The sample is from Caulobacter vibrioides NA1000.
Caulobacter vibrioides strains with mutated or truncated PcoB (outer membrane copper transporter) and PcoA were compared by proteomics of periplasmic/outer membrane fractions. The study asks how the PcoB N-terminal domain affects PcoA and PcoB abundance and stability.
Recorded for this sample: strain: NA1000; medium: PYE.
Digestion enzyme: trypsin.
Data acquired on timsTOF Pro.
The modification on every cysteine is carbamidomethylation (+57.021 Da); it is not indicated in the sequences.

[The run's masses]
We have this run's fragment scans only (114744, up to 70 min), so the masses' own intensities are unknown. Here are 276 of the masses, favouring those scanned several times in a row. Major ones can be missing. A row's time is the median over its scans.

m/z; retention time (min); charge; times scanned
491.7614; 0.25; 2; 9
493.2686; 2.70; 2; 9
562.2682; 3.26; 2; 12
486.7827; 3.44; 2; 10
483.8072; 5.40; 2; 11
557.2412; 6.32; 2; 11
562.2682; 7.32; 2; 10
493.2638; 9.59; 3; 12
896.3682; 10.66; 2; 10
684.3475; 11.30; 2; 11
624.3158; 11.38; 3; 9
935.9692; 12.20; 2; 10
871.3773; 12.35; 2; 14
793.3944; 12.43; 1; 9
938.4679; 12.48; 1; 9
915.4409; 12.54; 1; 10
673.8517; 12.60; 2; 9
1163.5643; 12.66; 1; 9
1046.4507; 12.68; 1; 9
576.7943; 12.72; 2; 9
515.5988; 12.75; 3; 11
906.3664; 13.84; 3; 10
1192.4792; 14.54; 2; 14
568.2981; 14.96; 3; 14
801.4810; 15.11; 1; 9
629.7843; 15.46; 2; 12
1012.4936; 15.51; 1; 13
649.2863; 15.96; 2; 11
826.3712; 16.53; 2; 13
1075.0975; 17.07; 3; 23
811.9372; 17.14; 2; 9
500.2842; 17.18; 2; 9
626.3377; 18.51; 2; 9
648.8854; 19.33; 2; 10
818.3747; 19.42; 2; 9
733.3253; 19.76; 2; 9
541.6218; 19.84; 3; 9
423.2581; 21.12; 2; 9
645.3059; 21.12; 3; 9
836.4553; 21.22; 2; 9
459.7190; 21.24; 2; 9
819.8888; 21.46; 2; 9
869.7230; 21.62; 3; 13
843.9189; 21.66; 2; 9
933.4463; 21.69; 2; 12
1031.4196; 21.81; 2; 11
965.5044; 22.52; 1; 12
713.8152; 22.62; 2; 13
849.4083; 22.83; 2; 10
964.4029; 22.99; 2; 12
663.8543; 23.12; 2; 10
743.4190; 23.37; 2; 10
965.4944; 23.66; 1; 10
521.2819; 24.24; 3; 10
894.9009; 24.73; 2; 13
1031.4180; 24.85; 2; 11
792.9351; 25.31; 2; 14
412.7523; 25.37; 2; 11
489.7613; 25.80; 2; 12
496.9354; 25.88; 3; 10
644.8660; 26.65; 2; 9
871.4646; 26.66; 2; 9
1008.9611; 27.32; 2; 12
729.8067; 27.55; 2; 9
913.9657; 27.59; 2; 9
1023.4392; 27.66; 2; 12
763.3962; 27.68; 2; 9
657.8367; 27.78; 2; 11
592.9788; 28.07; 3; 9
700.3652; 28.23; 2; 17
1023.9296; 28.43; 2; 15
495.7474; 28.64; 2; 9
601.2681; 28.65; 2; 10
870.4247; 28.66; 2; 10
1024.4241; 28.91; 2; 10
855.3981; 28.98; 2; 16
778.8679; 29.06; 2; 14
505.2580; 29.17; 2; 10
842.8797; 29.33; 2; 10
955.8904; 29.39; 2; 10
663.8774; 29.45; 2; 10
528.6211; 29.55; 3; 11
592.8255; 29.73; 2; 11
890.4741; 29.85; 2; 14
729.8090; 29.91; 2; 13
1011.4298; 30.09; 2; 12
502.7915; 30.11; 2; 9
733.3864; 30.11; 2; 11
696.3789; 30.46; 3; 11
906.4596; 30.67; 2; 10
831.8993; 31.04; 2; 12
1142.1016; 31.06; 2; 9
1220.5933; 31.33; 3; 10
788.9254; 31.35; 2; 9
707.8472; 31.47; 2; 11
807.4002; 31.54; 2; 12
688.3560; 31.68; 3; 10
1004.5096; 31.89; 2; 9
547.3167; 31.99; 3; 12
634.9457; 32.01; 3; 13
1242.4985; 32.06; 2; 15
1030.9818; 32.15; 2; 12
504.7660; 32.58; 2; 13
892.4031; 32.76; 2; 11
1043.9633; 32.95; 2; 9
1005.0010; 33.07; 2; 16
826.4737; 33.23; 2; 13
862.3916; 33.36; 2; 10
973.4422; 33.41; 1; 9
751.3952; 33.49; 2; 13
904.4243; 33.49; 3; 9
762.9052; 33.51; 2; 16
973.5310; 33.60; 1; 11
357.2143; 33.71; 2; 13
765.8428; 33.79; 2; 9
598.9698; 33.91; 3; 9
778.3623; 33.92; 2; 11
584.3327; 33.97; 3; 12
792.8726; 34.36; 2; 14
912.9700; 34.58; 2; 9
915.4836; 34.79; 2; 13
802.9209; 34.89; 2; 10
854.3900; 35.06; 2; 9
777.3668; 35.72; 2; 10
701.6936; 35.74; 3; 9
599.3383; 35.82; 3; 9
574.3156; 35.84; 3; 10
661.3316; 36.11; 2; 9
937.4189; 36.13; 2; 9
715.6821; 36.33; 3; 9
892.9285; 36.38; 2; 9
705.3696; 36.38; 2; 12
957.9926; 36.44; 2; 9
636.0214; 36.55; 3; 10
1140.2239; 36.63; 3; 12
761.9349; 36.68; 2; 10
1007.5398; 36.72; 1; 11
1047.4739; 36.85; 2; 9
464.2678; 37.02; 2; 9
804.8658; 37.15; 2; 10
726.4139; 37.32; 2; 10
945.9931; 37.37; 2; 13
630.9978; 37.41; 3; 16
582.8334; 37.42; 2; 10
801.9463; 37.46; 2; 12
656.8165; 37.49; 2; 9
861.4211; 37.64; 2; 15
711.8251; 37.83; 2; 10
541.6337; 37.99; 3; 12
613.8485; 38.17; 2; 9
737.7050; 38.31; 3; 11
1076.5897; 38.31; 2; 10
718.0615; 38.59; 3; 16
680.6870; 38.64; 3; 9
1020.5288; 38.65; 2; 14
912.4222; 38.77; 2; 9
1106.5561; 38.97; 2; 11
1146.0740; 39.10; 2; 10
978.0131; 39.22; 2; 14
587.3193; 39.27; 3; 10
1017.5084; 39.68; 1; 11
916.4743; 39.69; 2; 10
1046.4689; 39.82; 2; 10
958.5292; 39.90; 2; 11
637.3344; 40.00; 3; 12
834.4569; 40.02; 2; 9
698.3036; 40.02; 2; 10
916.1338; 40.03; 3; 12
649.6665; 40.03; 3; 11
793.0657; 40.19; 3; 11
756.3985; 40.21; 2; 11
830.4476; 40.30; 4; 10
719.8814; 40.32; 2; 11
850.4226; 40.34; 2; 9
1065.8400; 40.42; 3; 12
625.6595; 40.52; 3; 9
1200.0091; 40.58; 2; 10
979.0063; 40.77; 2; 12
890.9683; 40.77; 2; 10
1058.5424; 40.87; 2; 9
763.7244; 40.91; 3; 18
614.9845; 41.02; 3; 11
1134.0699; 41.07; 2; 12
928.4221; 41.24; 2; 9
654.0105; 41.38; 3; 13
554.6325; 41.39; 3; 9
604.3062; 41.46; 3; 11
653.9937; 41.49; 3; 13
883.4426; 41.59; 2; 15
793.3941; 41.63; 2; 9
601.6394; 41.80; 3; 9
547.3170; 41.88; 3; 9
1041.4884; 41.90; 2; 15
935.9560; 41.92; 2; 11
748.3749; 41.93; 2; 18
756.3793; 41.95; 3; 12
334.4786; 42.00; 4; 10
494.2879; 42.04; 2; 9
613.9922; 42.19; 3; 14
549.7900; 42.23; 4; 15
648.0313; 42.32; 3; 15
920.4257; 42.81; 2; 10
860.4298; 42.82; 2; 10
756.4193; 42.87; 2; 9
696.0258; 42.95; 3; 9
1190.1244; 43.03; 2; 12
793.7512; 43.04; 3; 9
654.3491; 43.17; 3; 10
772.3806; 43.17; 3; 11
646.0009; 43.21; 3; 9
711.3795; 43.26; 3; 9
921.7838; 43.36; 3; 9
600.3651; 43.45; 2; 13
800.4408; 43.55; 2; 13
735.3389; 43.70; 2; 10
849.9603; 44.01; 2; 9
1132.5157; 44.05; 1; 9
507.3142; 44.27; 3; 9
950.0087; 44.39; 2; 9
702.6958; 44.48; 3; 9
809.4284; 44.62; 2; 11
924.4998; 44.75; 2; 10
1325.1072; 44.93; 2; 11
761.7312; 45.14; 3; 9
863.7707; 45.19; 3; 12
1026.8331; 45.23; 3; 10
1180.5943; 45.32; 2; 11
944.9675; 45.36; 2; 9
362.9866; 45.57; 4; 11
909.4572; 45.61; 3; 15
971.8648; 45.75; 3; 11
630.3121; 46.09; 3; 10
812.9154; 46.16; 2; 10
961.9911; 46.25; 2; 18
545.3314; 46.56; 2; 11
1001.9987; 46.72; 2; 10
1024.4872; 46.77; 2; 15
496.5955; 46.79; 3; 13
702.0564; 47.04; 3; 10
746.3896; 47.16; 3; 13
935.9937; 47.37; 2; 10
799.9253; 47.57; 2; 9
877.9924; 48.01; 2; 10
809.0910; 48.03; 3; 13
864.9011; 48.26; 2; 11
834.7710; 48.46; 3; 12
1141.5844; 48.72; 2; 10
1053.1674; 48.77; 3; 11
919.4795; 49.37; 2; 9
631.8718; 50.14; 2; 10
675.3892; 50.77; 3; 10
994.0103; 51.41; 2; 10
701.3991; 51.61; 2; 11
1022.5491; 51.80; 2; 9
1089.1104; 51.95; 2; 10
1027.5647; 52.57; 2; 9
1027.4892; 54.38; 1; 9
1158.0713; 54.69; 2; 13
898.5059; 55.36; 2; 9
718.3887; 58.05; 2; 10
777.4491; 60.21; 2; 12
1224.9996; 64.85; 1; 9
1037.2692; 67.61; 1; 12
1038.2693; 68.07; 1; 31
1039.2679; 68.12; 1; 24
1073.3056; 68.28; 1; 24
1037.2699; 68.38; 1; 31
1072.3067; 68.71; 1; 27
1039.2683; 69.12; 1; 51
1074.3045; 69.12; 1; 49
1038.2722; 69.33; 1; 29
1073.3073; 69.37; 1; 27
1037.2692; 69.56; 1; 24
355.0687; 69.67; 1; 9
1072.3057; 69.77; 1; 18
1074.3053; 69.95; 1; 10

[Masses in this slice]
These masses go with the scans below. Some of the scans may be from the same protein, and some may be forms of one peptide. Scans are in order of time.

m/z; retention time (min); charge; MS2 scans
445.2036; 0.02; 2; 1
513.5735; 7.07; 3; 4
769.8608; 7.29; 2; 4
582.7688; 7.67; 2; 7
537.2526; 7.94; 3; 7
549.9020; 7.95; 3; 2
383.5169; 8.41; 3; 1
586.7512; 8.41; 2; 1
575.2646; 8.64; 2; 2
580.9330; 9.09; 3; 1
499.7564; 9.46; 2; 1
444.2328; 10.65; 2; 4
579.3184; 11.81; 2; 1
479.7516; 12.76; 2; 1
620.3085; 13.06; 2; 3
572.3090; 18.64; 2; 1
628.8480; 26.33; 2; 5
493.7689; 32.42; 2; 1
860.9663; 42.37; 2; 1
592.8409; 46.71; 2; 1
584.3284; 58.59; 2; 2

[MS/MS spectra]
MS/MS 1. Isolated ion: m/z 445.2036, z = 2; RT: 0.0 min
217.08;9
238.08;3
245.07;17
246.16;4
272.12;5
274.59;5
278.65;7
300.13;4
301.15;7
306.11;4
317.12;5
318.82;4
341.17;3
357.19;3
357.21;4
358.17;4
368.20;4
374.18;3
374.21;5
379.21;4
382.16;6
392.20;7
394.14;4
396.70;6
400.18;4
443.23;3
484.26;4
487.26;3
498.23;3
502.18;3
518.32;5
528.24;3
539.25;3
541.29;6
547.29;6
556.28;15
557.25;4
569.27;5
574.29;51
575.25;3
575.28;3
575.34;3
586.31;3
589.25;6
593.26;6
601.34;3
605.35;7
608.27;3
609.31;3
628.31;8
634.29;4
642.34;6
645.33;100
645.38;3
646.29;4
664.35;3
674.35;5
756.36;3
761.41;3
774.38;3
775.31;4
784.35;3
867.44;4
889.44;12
Proposed peptides:
* DEAEAQAR | confident, 99%
Fragment annotation: 217.08 a2, 245.07 b2, 246.16 y2, 272.12 internal AEA, 278.65 y5-18^2, 357.19 y3-17, 374.21 y3, 400.18 internal AEAQ, 556.28 y5-18, 574.29 y5, 628.31 y6-17, 645.33 y6, 756.36 y7-18, 774.38 y7

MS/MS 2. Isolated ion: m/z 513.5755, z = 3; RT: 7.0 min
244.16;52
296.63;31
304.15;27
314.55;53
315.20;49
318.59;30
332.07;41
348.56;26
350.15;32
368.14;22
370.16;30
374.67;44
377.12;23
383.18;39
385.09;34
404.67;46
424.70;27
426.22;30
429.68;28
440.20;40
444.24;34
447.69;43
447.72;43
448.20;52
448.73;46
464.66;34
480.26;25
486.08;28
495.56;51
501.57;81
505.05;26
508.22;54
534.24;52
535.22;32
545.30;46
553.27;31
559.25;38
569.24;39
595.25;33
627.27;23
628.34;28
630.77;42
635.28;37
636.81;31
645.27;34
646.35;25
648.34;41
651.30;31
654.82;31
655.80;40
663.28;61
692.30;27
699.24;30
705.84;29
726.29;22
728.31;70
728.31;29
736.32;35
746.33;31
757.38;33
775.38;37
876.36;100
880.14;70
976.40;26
Proposed peptides:
* TEHHGTTETTEAPK | confident, 99%
Fragment annotation: 315.20 y3, 350.15 b3-18, 444.24 y4, 545.30 y5, 628.34 y6-18, 645.27 b6-18, 646.35 y6, 654.82 y12^2, 663.28 b6, 746.33 b7-18, 757.38 y7-18, 775.38 y7, 976.40 b9-18

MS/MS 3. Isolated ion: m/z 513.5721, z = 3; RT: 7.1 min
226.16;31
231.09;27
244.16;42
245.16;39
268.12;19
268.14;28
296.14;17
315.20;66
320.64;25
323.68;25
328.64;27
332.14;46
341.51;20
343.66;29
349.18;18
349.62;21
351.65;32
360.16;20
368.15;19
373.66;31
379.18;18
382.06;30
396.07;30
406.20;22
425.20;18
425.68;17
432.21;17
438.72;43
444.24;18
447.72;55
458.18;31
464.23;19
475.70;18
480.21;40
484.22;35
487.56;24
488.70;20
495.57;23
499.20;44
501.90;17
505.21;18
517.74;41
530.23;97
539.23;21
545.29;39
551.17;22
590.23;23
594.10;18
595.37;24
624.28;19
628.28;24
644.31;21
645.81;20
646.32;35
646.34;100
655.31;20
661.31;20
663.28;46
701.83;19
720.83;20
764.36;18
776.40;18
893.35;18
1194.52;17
The same precursor as scan 2 and at about the same time. The peaks in common include scan 2's b6, y3, y4, y5 and y6.
Proposed peptides:
* TEHHGTTETTEAPK | confident, 99%
Fragment annotation: 231.09 b2, 244.16 y2, 315.20 y3, 323.68 y6^2, 332.14 b6^2, 368.15 b3, 373.66 b7-18^2, 438.72 y8^2, 444.24 y4, 488.70 b9-18^2, 505.21 b4, 539.23 b10-18^2, 545.29 y5, 645.81 y12-18^2, 646.34 y6, 663.28 b6, 893.35 b8

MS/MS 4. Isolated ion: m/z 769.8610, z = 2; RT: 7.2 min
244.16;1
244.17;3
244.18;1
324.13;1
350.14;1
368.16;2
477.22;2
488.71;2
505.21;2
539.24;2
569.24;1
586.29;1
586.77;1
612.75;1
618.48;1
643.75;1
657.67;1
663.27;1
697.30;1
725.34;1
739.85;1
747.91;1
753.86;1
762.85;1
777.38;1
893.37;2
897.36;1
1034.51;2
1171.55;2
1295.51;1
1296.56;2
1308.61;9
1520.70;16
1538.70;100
The same neutral mass as scan 3, in a different charge state and at about the same time. Shared peaks include that scan's b3, b4, b6, b8 and y2.
Proposed peptides:
* TEHHGTTETTEAPK | confident, 99%
Fragment annotation: 244.17 y2, 350.14 b3-18, 368.16 b3, 477.22 a4, 488.71 b9-18^2, 505.21 b4, 539.24 b10-18^2, 586.29 y11^2, 612.75 b11^2, 663.27 b6, 893.37 b8, 1034.51 y10, 1171.55 y11, 1308.61 y12, 1538.70 precursor

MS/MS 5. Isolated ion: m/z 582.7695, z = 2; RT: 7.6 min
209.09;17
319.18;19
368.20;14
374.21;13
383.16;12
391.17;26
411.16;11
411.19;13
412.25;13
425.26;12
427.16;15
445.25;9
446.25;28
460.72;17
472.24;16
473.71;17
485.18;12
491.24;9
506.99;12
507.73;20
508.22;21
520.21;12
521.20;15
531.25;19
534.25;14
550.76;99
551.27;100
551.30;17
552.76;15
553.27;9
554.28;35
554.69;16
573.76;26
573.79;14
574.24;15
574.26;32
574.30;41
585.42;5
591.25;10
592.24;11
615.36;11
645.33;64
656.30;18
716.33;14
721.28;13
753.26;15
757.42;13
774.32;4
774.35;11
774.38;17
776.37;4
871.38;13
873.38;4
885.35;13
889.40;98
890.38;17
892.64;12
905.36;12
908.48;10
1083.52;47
Compared with scan 1, this peptide measures about 275.13 Da heavier. The peaks in common include that scan's y3, y5, y6 and y7. Shifted by that mass: scan 1's b2 to 520.21 (b4 here).
Proposed peptides:
* M(+15.99)KDEAEAQAR | confident, 99%
Fragment annotation: 374.21 y3, 391.17 b3, 445.25 y4, 520.21 b4, 573.76 precursor-18^2, 574.26 precursor-17^2, 574.30 y5, 591.25 b5, 645.33 y6, 774.38 y7, 871.38 y8-18, 889.40 y8

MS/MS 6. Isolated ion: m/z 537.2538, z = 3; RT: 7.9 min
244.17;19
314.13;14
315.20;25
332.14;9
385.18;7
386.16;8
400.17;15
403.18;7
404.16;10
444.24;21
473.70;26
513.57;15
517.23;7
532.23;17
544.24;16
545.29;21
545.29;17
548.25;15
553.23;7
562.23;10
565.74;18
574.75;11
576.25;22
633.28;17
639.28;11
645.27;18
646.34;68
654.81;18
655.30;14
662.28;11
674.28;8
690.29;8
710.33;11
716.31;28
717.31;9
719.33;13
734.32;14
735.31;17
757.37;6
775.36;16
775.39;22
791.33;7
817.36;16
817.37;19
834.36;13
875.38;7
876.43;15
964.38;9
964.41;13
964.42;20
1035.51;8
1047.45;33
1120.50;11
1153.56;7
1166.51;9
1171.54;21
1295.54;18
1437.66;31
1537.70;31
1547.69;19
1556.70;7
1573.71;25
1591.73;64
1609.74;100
Relative to scan 4, the neutral mass is about 71.03 Da heavier. The peaks in common include scan 4's y2 and y11. Moved by the same mass: scan 4's b4 to 576.25 (b5 here), b6 to 734.32 (b7 here), b8 to 964.41 (b9 here).
Proposed peptides:
* ATEHHGTTETTEAPK | confident, 99%
Fragment annotation: 244.17 y2, 314.13 internal TTE-18, 315.20 y3, 332.14 internal TTE, 386.16 internal EHH-18, 404.16 internal EHH, 444.24 y4, 473.70 b9-18^2, 513.57 y14^3, 545.29 y5, 548.25 a5, 574.75 b11-18^2, 576.25 b5, 633.28 b6, 639.28 b12-18^2, 646.34 y6, 654.81 y12^2, 710.33 y13-18^2, 716.31 b7-18, 719.33 y13^2, 734.32 b7, 757.37 y7-18, 775.39 y7, 817.36 b8-18, 876.43 y8, 964.41 b9, 1047.45 b10-18, 1153.56 y11-18, 1166.51 b11, 1171.54 y11, 1295.54 b12, 1437.66 y13, 1609.74 precursor

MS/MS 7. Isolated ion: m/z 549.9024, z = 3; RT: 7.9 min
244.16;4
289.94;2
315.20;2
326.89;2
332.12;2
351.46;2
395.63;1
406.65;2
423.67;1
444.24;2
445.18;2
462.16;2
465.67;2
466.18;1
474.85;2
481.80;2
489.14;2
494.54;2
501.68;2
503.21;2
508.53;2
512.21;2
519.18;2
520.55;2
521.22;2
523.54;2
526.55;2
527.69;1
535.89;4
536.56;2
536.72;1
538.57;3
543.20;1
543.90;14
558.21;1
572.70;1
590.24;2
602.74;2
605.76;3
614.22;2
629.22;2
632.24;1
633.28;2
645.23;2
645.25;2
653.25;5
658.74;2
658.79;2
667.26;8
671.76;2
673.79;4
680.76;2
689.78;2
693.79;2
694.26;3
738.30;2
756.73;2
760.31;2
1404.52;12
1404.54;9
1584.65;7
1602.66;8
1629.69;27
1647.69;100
Compared with scan 6, this peptide measures about 37.95 Da heavier. The peaks in common include scan 6's b6, y2, y3 and y4. Moved by the same mass, divided by the ion's charge: scan 6's y12^2 to 673.79, y13^2 to 738.30.
Proposed peptides:
* ATEHHGTTETTEAPK and a calcium ion in place of two protons (+37.947 Da), position not fixed by the fragments | probable, 90%
Fragment annotation: 244.16 y2, 315.20 y3, 444.24 y4, 501.68 b9^2, 536.72 y10^2, 543.20 b10-18^2, 543.90 precursor-18^3, 602.74 b11^2, 633.28 b6, 667.26 b12^2, 673.79 y12^2, 738.30 y13^2, 1404.54 b13, 1647.69 precursor

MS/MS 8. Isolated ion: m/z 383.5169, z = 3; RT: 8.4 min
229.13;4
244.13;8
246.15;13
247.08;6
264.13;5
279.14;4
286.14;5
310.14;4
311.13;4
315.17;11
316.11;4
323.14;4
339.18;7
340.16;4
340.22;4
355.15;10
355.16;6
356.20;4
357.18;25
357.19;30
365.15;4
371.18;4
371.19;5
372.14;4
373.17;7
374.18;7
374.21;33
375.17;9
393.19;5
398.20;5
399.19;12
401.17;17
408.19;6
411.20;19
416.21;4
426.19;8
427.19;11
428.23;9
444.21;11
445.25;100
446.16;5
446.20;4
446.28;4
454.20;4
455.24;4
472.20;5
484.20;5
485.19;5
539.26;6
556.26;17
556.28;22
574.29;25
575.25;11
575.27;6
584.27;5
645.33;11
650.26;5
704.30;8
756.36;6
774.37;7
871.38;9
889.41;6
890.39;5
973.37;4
Against scan 5, this peptide measures about 16.00 Da lighter. Shared peaks include scan 5's y3, y4, y5, y6, y7 and y8. Moved by the same mass: that scan's b3 to 375.17, b5 to 575.25.
Proposed peptides:
* MKDEAEAQAR | confident, 99%
Fragment annotation: 229.13 y2-17, 244.13 internal KD, 279.14 y5-17^2, 316.11 internal DEA, 355.16 internal KDE-18, 356.20 y3-18, 357.19 y3-17, 373.17 internal KDE, 374.21 y3, 375.17 b3, 428.23 y4-17, 444.21 internal KDEA, 445.25 y4, 556.28 y5-18, 574.29 y5, 575.25 b5, 645.33 y6, 704.30 b6, 756.36 y7-18, 774.37 y7, 871.38 y8-18, 889.41 y8

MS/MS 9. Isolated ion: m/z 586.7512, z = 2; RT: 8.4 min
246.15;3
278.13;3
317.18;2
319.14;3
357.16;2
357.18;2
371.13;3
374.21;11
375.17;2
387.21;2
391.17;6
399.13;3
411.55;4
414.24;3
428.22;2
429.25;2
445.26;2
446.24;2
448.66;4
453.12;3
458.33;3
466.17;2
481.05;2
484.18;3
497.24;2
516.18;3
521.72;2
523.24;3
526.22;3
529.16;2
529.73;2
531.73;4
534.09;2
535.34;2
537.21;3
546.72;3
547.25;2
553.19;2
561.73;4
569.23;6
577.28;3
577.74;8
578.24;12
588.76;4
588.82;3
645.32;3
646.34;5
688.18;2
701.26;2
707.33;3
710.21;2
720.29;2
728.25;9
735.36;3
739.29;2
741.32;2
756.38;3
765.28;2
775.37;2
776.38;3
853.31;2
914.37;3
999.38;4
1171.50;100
Proposed peptides:
* MKDEAEAQAR with an aluminium ion in place of three protons (+23.958 Da); the site is not settled | possible, 40%
Fragment annotation: 246.15 y2, 357.16 b3-18, 357.18 y3-17, 374.21 y3, 375.17 b3, 428.22 y4-17, 445.26 y4, 577.74 precursor-18^2, 578.24 precursor-17^2, 728.25 b6

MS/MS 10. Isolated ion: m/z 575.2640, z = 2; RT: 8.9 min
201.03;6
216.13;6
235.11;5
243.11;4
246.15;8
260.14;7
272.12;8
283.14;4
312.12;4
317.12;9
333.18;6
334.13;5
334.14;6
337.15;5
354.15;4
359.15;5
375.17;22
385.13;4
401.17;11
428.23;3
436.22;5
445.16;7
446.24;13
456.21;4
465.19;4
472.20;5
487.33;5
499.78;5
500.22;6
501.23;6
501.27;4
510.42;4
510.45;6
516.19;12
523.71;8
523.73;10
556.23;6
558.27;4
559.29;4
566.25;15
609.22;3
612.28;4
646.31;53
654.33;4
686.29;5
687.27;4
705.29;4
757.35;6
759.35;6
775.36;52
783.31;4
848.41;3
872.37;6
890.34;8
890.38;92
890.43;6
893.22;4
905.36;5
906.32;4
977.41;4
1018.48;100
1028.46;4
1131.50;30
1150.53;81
Against scan 8, this peptide measures about 0.98 Da heavier. Shared peaks include that scan's b3. Shifted by that mass: that scan's y4 to 446.24, y6 to 646.31, y7 to 775.36, y8 to 890.38.
Proposed peptides:
* MKDEAEAQ(+0.98)AR | confident, 98%
Fragment annotation: 243.11 b2-17, 246.15 y2, 260.14 b2, 272.12 internal AEA, 375.17 b3, 428.23 y4-18, 446.24 y4, 501.23 y9-17^2, 566.25 precursor-18^2, 646.31 y6, 686.29 b6-18, 687.27 b6-17, 757.35 y7-18, 775.36 y7, 872.37 y8-18, 890.38 y8, 1018.48 y9

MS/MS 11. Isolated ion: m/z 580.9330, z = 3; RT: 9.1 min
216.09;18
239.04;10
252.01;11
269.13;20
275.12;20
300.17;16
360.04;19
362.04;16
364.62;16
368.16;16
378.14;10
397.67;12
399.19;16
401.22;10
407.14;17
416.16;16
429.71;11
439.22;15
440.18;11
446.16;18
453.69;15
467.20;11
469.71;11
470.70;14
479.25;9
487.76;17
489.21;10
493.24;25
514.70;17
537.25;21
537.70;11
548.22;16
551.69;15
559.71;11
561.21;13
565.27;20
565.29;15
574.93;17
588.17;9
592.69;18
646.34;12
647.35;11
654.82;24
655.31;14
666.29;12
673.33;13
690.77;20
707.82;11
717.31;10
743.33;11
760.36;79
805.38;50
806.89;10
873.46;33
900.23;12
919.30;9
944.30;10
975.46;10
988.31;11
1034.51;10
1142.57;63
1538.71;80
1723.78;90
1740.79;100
Proposed peptides:
* MATEHHGTTETTEAPK | probable, 90%
Fragment annotation: 429.71 y8-18^2, 537.25 y15^3, 548.22 b10^2, 574.93 precursor-18^3, 646.34 y6, 654.82 y12^2, 805.38 y15^2, 1034.51 y10, 1538.71 y14, 1740.79 precursor

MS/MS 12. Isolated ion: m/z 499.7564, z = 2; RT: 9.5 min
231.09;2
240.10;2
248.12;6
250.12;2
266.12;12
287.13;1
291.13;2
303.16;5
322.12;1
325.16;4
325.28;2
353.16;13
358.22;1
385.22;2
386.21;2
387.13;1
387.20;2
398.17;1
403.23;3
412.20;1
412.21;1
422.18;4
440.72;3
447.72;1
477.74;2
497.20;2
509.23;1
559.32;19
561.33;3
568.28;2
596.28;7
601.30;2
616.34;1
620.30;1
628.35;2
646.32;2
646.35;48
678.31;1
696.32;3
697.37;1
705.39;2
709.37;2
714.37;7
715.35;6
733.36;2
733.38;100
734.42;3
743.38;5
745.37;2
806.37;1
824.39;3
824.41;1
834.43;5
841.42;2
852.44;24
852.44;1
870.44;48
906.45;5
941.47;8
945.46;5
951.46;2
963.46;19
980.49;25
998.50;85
Proposed peptides:
* GAHSSGVIDR | confident, 99%
Fragment annotation: 240.10 b6-18^2, 248.12 b3-18, 266.12 b3, 325.16 a4, 353.16 b4, 385.22 y3-18, 386.21 y3-17, 403.23 y3, 422.18 b5-18, 559.32 y5, 596.28 b7, 646.35 y6, 733.38 y7, 824.39 b9, 852.44 y8-18, 870.44 y8, 941.47 y9, 998.50 precursor

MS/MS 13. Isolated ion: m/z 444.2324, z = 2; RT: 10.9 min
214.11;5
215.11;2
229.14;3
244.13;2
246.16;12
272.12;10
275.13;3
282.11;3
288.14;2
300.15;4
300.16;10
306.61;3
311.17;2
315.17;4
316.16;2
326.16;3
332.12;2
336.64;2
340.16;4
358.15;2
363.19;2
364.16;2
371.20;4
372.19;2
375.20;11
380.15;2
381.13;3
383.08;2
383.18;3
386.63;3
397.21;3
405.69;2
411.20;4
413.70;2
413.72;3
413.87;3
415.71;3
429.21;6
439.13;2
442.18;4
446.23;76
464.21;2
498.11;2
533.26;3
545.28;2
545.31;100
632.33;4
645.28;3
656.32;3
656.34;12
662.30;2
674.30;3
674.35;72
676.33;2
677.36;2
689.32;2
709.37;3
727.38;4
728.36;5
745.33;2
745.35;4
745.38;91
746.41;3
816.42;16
Proposed peptides:
* AAAEVAEAR | confident, 99%
Fragment annotation: 214.11 b3, 246.16 y2, 272.12 internal AAE, 375.20 y3, 429.21 y4-17, 446.23 y4, 545.31 y5, 656.34 y6-18, 674.35 y6, 727.38 y7-18, 728.36 y7-17, 745.38 y7, 816.42 y8

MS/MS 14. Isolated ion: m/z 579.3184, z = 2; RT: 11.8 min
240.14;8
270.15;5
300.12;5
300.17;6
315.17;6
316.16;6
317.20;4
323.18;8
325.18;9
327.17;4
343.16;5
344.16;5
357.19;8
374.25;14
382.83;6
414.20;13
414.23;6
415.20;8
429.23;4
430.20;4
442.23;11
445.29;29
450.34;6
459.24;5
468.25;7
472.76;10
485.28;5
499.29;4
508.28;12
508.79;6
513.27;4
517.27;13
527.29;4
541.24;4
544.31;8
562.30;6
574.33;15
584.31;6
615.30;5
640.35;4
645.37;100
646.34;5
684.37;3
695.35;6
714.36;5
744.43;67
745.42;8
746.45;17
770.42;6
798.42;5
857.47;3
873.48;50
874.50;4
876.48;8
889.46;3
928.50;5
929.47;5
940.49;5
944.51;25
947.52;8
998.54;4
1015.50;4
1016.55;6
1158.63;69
Proposed peptides:
* AAAAEVAEARAK | confident, 99%
Fragment annotation: 343.16 internal AAAE, 374.25 y3, 414.20 b5, 445.29 y4, 472.76 y9^2, 508.28 y10^2, 513.27 b6, 574.33 y5, 584.31 b7, 645.37 y6, 695.35 b8-18, 744.43 y7, 873.48 y8, 940.49 b10, 944.51 y9, 998.54 y10-17

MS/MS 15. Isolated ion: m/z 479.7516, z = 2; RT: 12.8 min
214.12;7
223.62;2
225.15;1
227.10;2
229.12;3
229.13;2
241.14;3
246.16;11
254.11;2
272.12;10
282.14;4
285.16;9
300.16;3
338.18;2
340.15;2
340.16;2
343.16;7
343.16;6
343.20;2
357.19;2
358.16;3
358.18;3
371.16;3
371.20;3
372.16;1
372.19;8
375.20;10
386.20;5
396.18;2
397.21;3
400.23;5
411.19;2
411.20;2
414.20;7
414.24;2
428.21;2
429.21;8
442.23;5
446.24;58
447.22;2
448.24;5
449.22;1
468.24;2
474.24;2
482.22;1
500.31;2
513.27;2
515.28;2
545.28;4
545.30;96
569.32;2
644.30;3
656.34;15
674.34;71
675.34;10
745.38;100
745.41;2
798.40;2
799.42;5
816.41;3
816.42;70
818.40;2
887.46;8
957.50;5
Against scan 13, this peptide measures about 71.04 Da heavier. The peaks in common include that scan's b3, y2, y3, y4, y5, y6, y7 and y8.
Proposed peptides:
* AAAAEVAEAR | confident, 99%
Fragment annotation: 214.12 b3, 229.13 y2-17, 246.16 y2, 254.11 internal AAE-18, 272.12 internal AAE, 285.16 b4, 357.19 y3-18, 358.18 y3-17, 375.20 y3, 386.20 a5, 396.18 b5-18, 414.20 b5, 429.21 y4-17, 446.24 y4, 513.27 b6, 545.30 y5, 656.34 y6-18, 674.34 y6, 745.38 y7, 816.42 y8, 887.46 y9

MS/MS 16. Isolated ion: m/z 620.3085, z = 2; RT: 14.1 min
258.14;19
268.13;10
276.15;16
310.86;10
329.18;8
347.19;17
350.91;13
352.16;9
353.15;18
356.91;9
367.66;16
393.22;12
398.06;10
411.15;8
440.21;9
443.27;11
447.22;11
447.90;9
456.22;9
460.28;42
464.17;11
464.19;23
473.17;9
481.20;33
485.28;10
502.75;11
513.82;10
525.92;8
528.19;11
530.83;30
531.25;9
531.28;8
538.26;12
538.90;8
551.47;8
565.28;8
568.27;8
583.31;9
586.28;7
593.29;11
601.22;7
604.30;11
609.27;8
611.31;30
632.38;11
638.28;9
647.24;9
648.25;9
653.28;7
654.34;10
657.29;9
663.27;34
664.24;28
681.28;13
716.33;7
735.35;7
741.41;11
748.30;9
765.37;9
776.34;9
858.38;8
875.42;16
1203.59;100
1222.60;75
Proposed peptides:
* QAKEEAVLAEK, carrying an aluminium ion in place of three protons (+23.958 Da) at an undetermined site | probable, 90%
Fragment annotation: 258.14 y2-18, 276.15 y2, 329.18 y3-18, 347.19 y3, 447.22 b8^2, 460.28 y4, 481.20 b4, 653.28 a6, 663.27 b6-18, 664.24 b6-17, 681.28 b6, 741.41 y7-18, 875.42 b8-18

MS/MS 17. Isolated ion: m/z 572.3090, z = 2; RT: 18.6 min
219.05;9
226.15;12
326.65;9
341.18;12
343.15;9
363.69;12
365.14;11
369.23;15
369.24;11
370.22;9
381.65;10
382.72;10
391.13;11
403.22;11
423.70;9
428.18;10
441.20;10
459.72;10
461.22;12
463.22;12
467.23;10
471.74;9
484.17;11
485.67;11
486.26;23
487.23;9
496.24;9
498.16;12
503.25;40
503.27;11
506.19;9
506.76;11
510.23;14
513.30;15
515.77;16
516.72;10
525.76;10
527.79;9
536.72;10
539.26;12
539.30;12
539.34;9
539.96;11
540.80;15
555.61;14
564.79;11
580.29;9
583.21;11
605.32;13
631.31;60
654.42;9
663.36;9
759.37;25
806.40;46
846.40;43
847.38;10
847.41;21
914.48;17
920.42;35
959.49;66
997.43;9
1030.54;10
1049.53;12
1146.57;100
Proposed peptides:
* IALSQQAAEGR | confident, 99%
Fragment annotation: 423.70 y8^2, 471.74 y9-17^2, 503.25 y5, 506.76 y10-18^2, 513.30 b5, 515.77 y10^2, 631.31 y6, 759.37 y7, 846.40 y8, 959.49 y9, 1030.54 y10

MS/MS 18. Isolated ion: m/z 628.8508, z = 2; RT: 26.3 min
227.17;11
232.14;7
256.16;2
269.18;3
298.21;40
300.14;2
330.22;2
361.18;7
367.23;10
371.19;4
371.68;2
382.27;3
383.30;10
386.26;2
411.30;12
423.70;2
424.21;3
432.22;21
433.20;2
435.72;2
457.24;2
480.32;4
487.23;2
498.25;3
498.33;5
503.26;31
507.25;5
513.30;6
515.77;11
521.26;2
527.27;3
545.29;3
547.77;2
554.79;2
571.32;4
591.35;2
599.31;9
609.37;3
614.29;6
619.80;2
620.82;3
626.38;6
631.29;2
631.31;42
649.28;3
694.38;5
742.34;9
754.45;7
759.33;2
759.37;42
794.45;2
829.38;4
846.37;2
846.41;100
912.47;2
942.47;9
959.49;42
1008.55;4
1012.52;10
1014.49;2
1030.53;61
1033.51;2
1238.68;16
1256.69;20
Against scan 17, the neutral mass is about 113.08 Da heavier. Shared peaks include scan 17's y5, y6, y7, y8, y8^2, y9, y10 and y10^2. Shifted by that mass: that scan's b5 to 626.38 (b6 here).
Proposed peptides:
* LIALSQQAAEGR | confident, 99%
Fragment annotation: 232.14 y2, 298.21 b3, 361.18 y3, 371.68 y7-17^2, 383.30 a4, 411.30 b4, 423.70 y8^2, 432.22 y4, 457.24 internal LSQQ, 480.32 b5-18, 498.33 b5, 503.26 y5, 507.25 y10-17^2, 515.77 y10^2, 614.29 y6-17, 626.38 b6, 631.31 y6, 742.34 y7-17, 754.45 b7, 759.37 y7, 829.38 y8-17, 846.41 y8, 942.47 y9-17, 959.49 y9, 1008.55 b10-17, 1012.52 y10-18, 1030.53 y10, 1256.69 precursor

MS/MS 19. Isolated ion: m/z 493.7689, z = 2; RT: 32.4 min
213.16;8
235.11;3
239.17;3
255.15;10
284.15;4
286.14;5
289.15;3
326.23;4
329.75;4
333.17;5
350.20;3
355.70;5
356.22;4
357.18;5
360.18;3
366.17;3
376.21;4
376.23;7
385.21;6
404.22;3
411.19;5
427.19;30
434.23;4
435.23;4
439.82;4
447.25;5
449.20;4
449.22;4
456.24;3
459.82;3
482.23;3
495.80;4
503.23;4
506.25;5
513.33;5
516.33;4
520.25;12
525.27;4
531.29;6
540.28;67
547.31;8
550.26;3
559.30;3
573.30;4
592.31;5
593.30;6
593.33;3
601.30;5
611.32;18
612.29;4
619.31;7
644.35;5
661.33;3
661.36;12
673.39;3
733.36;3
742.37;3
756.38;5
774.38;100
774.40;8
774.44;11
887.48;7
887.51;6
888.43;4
Proposed peptides:
* VLYAIGDVH | confident, 99%
Fragment annotation: 213.16 b2, 235.11 internal YA, 255.15 y2, 286.14 internal IGD, 357.18 internal AIGD, 385.21 internal IGDV, 427.19 y4, 435.23 y8-18^2, 540.28 y5, 593.30 y6-18, 611.32 y6, 756.38 y7-18, 774.38 y7

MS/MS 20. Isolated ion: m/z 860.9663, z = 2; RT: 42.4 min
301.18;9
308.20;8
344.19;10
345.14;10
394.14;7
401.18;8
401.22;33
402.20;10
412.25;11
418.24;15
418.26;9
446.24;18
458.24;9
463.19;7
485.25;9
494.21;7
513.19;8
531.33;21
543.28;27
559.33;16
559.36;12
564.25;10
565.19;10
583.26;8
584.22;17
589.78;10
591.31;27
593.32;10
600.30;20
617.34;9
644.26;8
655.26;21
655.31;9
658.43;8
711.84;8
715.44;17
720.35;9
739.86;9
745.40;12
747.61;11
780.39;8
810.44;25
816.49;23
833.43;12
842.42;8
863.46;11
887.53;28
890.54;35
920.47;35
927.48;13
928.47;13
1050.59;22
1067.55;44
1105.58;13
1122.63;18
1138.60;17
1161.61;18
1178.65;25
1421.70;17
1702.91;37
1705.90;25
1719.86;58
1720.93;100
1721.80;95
Proposed peptides:
* INVDTGAYATGVLTAVR | confident, 99%
Fragment annotation: 543.28 b5, 559.36 y5, 583.26 b6-17, 600.30 b6, 658.43 y6, 715.44 y7, 816.49 y8, 887.53 y9, 1050.59 y10, 1161.61 y12-17, 1178.65 y12, 1720.93 precursor
Probably mixed in: ADGGPDAAFSLEPAEFK (2+, m/z 861.40): 513.19 b6, 591.31 y5, 655.26 b8, 920.47 y8

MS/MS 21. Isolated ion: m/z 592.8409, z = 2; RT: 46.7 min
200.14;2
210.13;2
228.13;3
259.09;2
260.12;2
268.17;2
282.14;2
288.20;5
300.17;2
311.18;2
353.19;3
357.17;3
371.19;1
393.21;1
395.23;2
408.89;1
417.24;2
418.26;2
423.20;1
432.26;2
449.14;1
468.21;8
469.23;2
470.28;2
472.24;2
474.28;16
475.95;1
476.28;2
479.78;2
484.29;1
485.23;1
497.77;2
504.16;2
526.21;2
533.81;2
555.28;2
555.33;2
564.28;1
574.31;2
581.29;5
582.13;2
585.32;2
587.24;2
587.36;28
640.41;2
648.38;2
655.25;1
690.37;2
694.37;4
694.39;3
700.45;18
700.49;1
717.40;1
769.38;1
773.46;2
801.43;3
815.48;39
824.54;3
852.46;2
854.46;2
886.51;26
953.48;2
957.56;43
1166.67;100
Proposed peptides:
* QVAADLLWIR | confident, 99%
Fragment annotation: 210.13 b2-18, 228.13 b2, 288.20 y2, 353.19 b4-17, 357.17 internal VAAD, 371.19 internal AADL, 468.21 b5-17, 470.28 y8-18^2, 474.28 y3, 485.23 b5, 581.29 b6-17, 587.36 y4, 694.37 b7-17, 700.45 y5, 815.48 y6, 886.51 y7, 957.56 y8

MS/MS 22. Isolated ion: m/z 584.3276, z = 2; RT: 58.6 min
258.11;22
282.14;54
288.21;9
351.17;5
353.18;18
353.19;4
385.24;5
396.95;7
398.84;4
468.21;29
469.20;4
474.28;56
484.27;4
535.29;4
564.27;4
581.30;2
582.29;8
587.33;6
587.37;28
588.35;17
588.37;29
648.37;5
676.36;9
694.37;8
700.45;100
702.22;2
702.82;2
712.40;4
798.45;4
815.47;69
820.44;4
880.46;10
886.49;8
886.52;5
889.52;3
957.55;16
Compared with scan 21, the neutral mass is about 17.03 Da lighter. Shared peaks include that scan's y2, y3, y4, y5, y6, y7 and y8. Moved by the same mass: scan 21's b5 to 468.21.
Proposed peptides:
* (-17.03)-QVAADLLWIR | confident, 99%
Fragment annotation: 258.11 internal AAD, 282.14 b3, 288.21 y2, 353.18 b4, 468.21 b5, 474.28 y3, 564.27 b6-17, 581.30 b6, 587.37 y4, 676.36 b7-18, 694.37 b7, 700.45 y5, 798.45 y6-17, 815.47 y6, 880.46 b8, 886.52 y7, 957.55 y8

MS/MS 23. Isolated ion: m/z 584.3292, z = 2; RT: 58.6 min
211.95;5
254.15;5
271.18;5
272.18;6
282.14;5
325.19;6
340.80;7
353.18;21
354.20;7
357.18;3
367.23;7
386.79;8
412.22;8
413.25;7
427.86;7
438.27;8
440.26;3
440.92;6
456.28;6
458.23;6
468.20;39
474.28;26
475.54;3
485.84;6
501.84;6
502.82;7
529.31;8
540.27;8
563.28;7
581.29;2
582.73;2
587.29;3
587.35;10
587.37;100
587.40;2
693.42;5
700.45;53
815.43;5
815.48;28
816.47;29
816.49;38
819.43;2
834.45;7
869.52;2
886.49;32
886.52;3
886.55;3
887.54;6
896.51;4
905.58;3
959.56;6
The same precursor as scan 22 and at about the same time. Shared peaks include scan 22's b4, b5, b6, y3, y4, y5, y6 and y7.
Proposed peptides:
* (-17.03)-QVAADLLWIR | confident, 99%
Fragment annotation: 254.15 a3, 271.18 y2-17, 282.14 b3, 325.19 a4, 353.18 b4, 357.18 internal VAAD, 468.20 b5, 474.28 y3, 563.28 b6-18, 581.29 b6, 587.37 y4, 700.45 y5, 815.48 y6, 886.52 y7

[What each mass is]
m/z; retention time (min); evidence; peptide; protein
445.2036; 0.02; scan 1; DEAEAQAR; atpF
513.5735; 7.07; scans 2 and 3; TEHHGTTETTEAPK; atpF
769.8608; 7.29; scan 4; TEHHGTTETTEAPK; atpF
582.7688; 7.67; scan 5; M(+15.99)KDEAEAQAR; atpF
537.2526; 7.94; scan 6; ATEHHGTTETTEAPK; atpF
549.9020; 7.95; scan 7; ATEHHGTTETTEAPK plus a calcium ion in place of two protons (+37.947 Da), site not determined; atpF
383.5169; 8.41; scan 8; MKDEAEAQAR; atpF
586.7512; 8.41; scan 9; MKDEAEAQAR and an aluminium ion in place of three protons (+23.958 Da), position not fixed by the fragments (only a guess); atpF, if the peptide is right
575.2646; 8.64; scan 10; MKDEAEAQ(+0.98)AR; atpF
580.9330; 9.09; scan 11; MATEHHGTTETTEAPK; atpF
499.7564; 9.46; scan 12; GAHSSGVIDR; Metallophosphatase family protein (A0A0H3C3X6)
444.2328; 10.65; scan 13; AAAEVAEAR; atpF
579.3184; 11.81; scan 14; AAAAEVAEARAK; atpF
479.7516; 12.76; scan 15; AAAAEVAEAR; atpF
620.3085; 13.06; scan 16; QAKEEAVLAEK with an aluminium ion in place of three protons (+23.958 Da) (unlocalised); atpF
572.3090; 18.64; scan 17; IALSQQAAEGR; Metallophosphatase family protein (A0A0H3C3X6)
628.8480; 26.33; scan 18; LIALSQQAAEGR; Metallophosphatase family protein (A0A0H3C3X6)
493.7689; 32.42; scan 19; VLYAIGDVH; Metallophosphatase family protein (A0A0H3C3X6)
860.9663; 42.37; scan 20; INVDTGAYATGVLTAVR; Metallophosphatase family protein (A0A0H3C3X6)
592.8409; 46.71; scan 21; QVAADLLWIR; Metallophosphatase family protein (A0A0H3C3X6)
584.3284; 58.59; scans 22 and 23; (-17.03)-QVAADLLWIR; Metallophosphatase family protein (A0A0H3C3X6)

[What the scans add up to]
- Scans 1, 2, 3, 4, 5, 6, 7, 8, 10, 11, 13, 14, 15 and 16: 9 peptides of ATP synthase subunit b (atpF, A0A0H3C3F7). These scans cover residues 1-16, 77-98 and 118-128 of its 177 residues. Scan 9 may belong here too.
- Scans 12, 17, 18, 19, 20, 21, 22 and 23: 6 peptides of Metallophosphatase family protein (CCNA_00167, A0A0H3C3X6). These scans cover residues 29-37, 75-96, 196-205 and 236-252 of its 269 residues.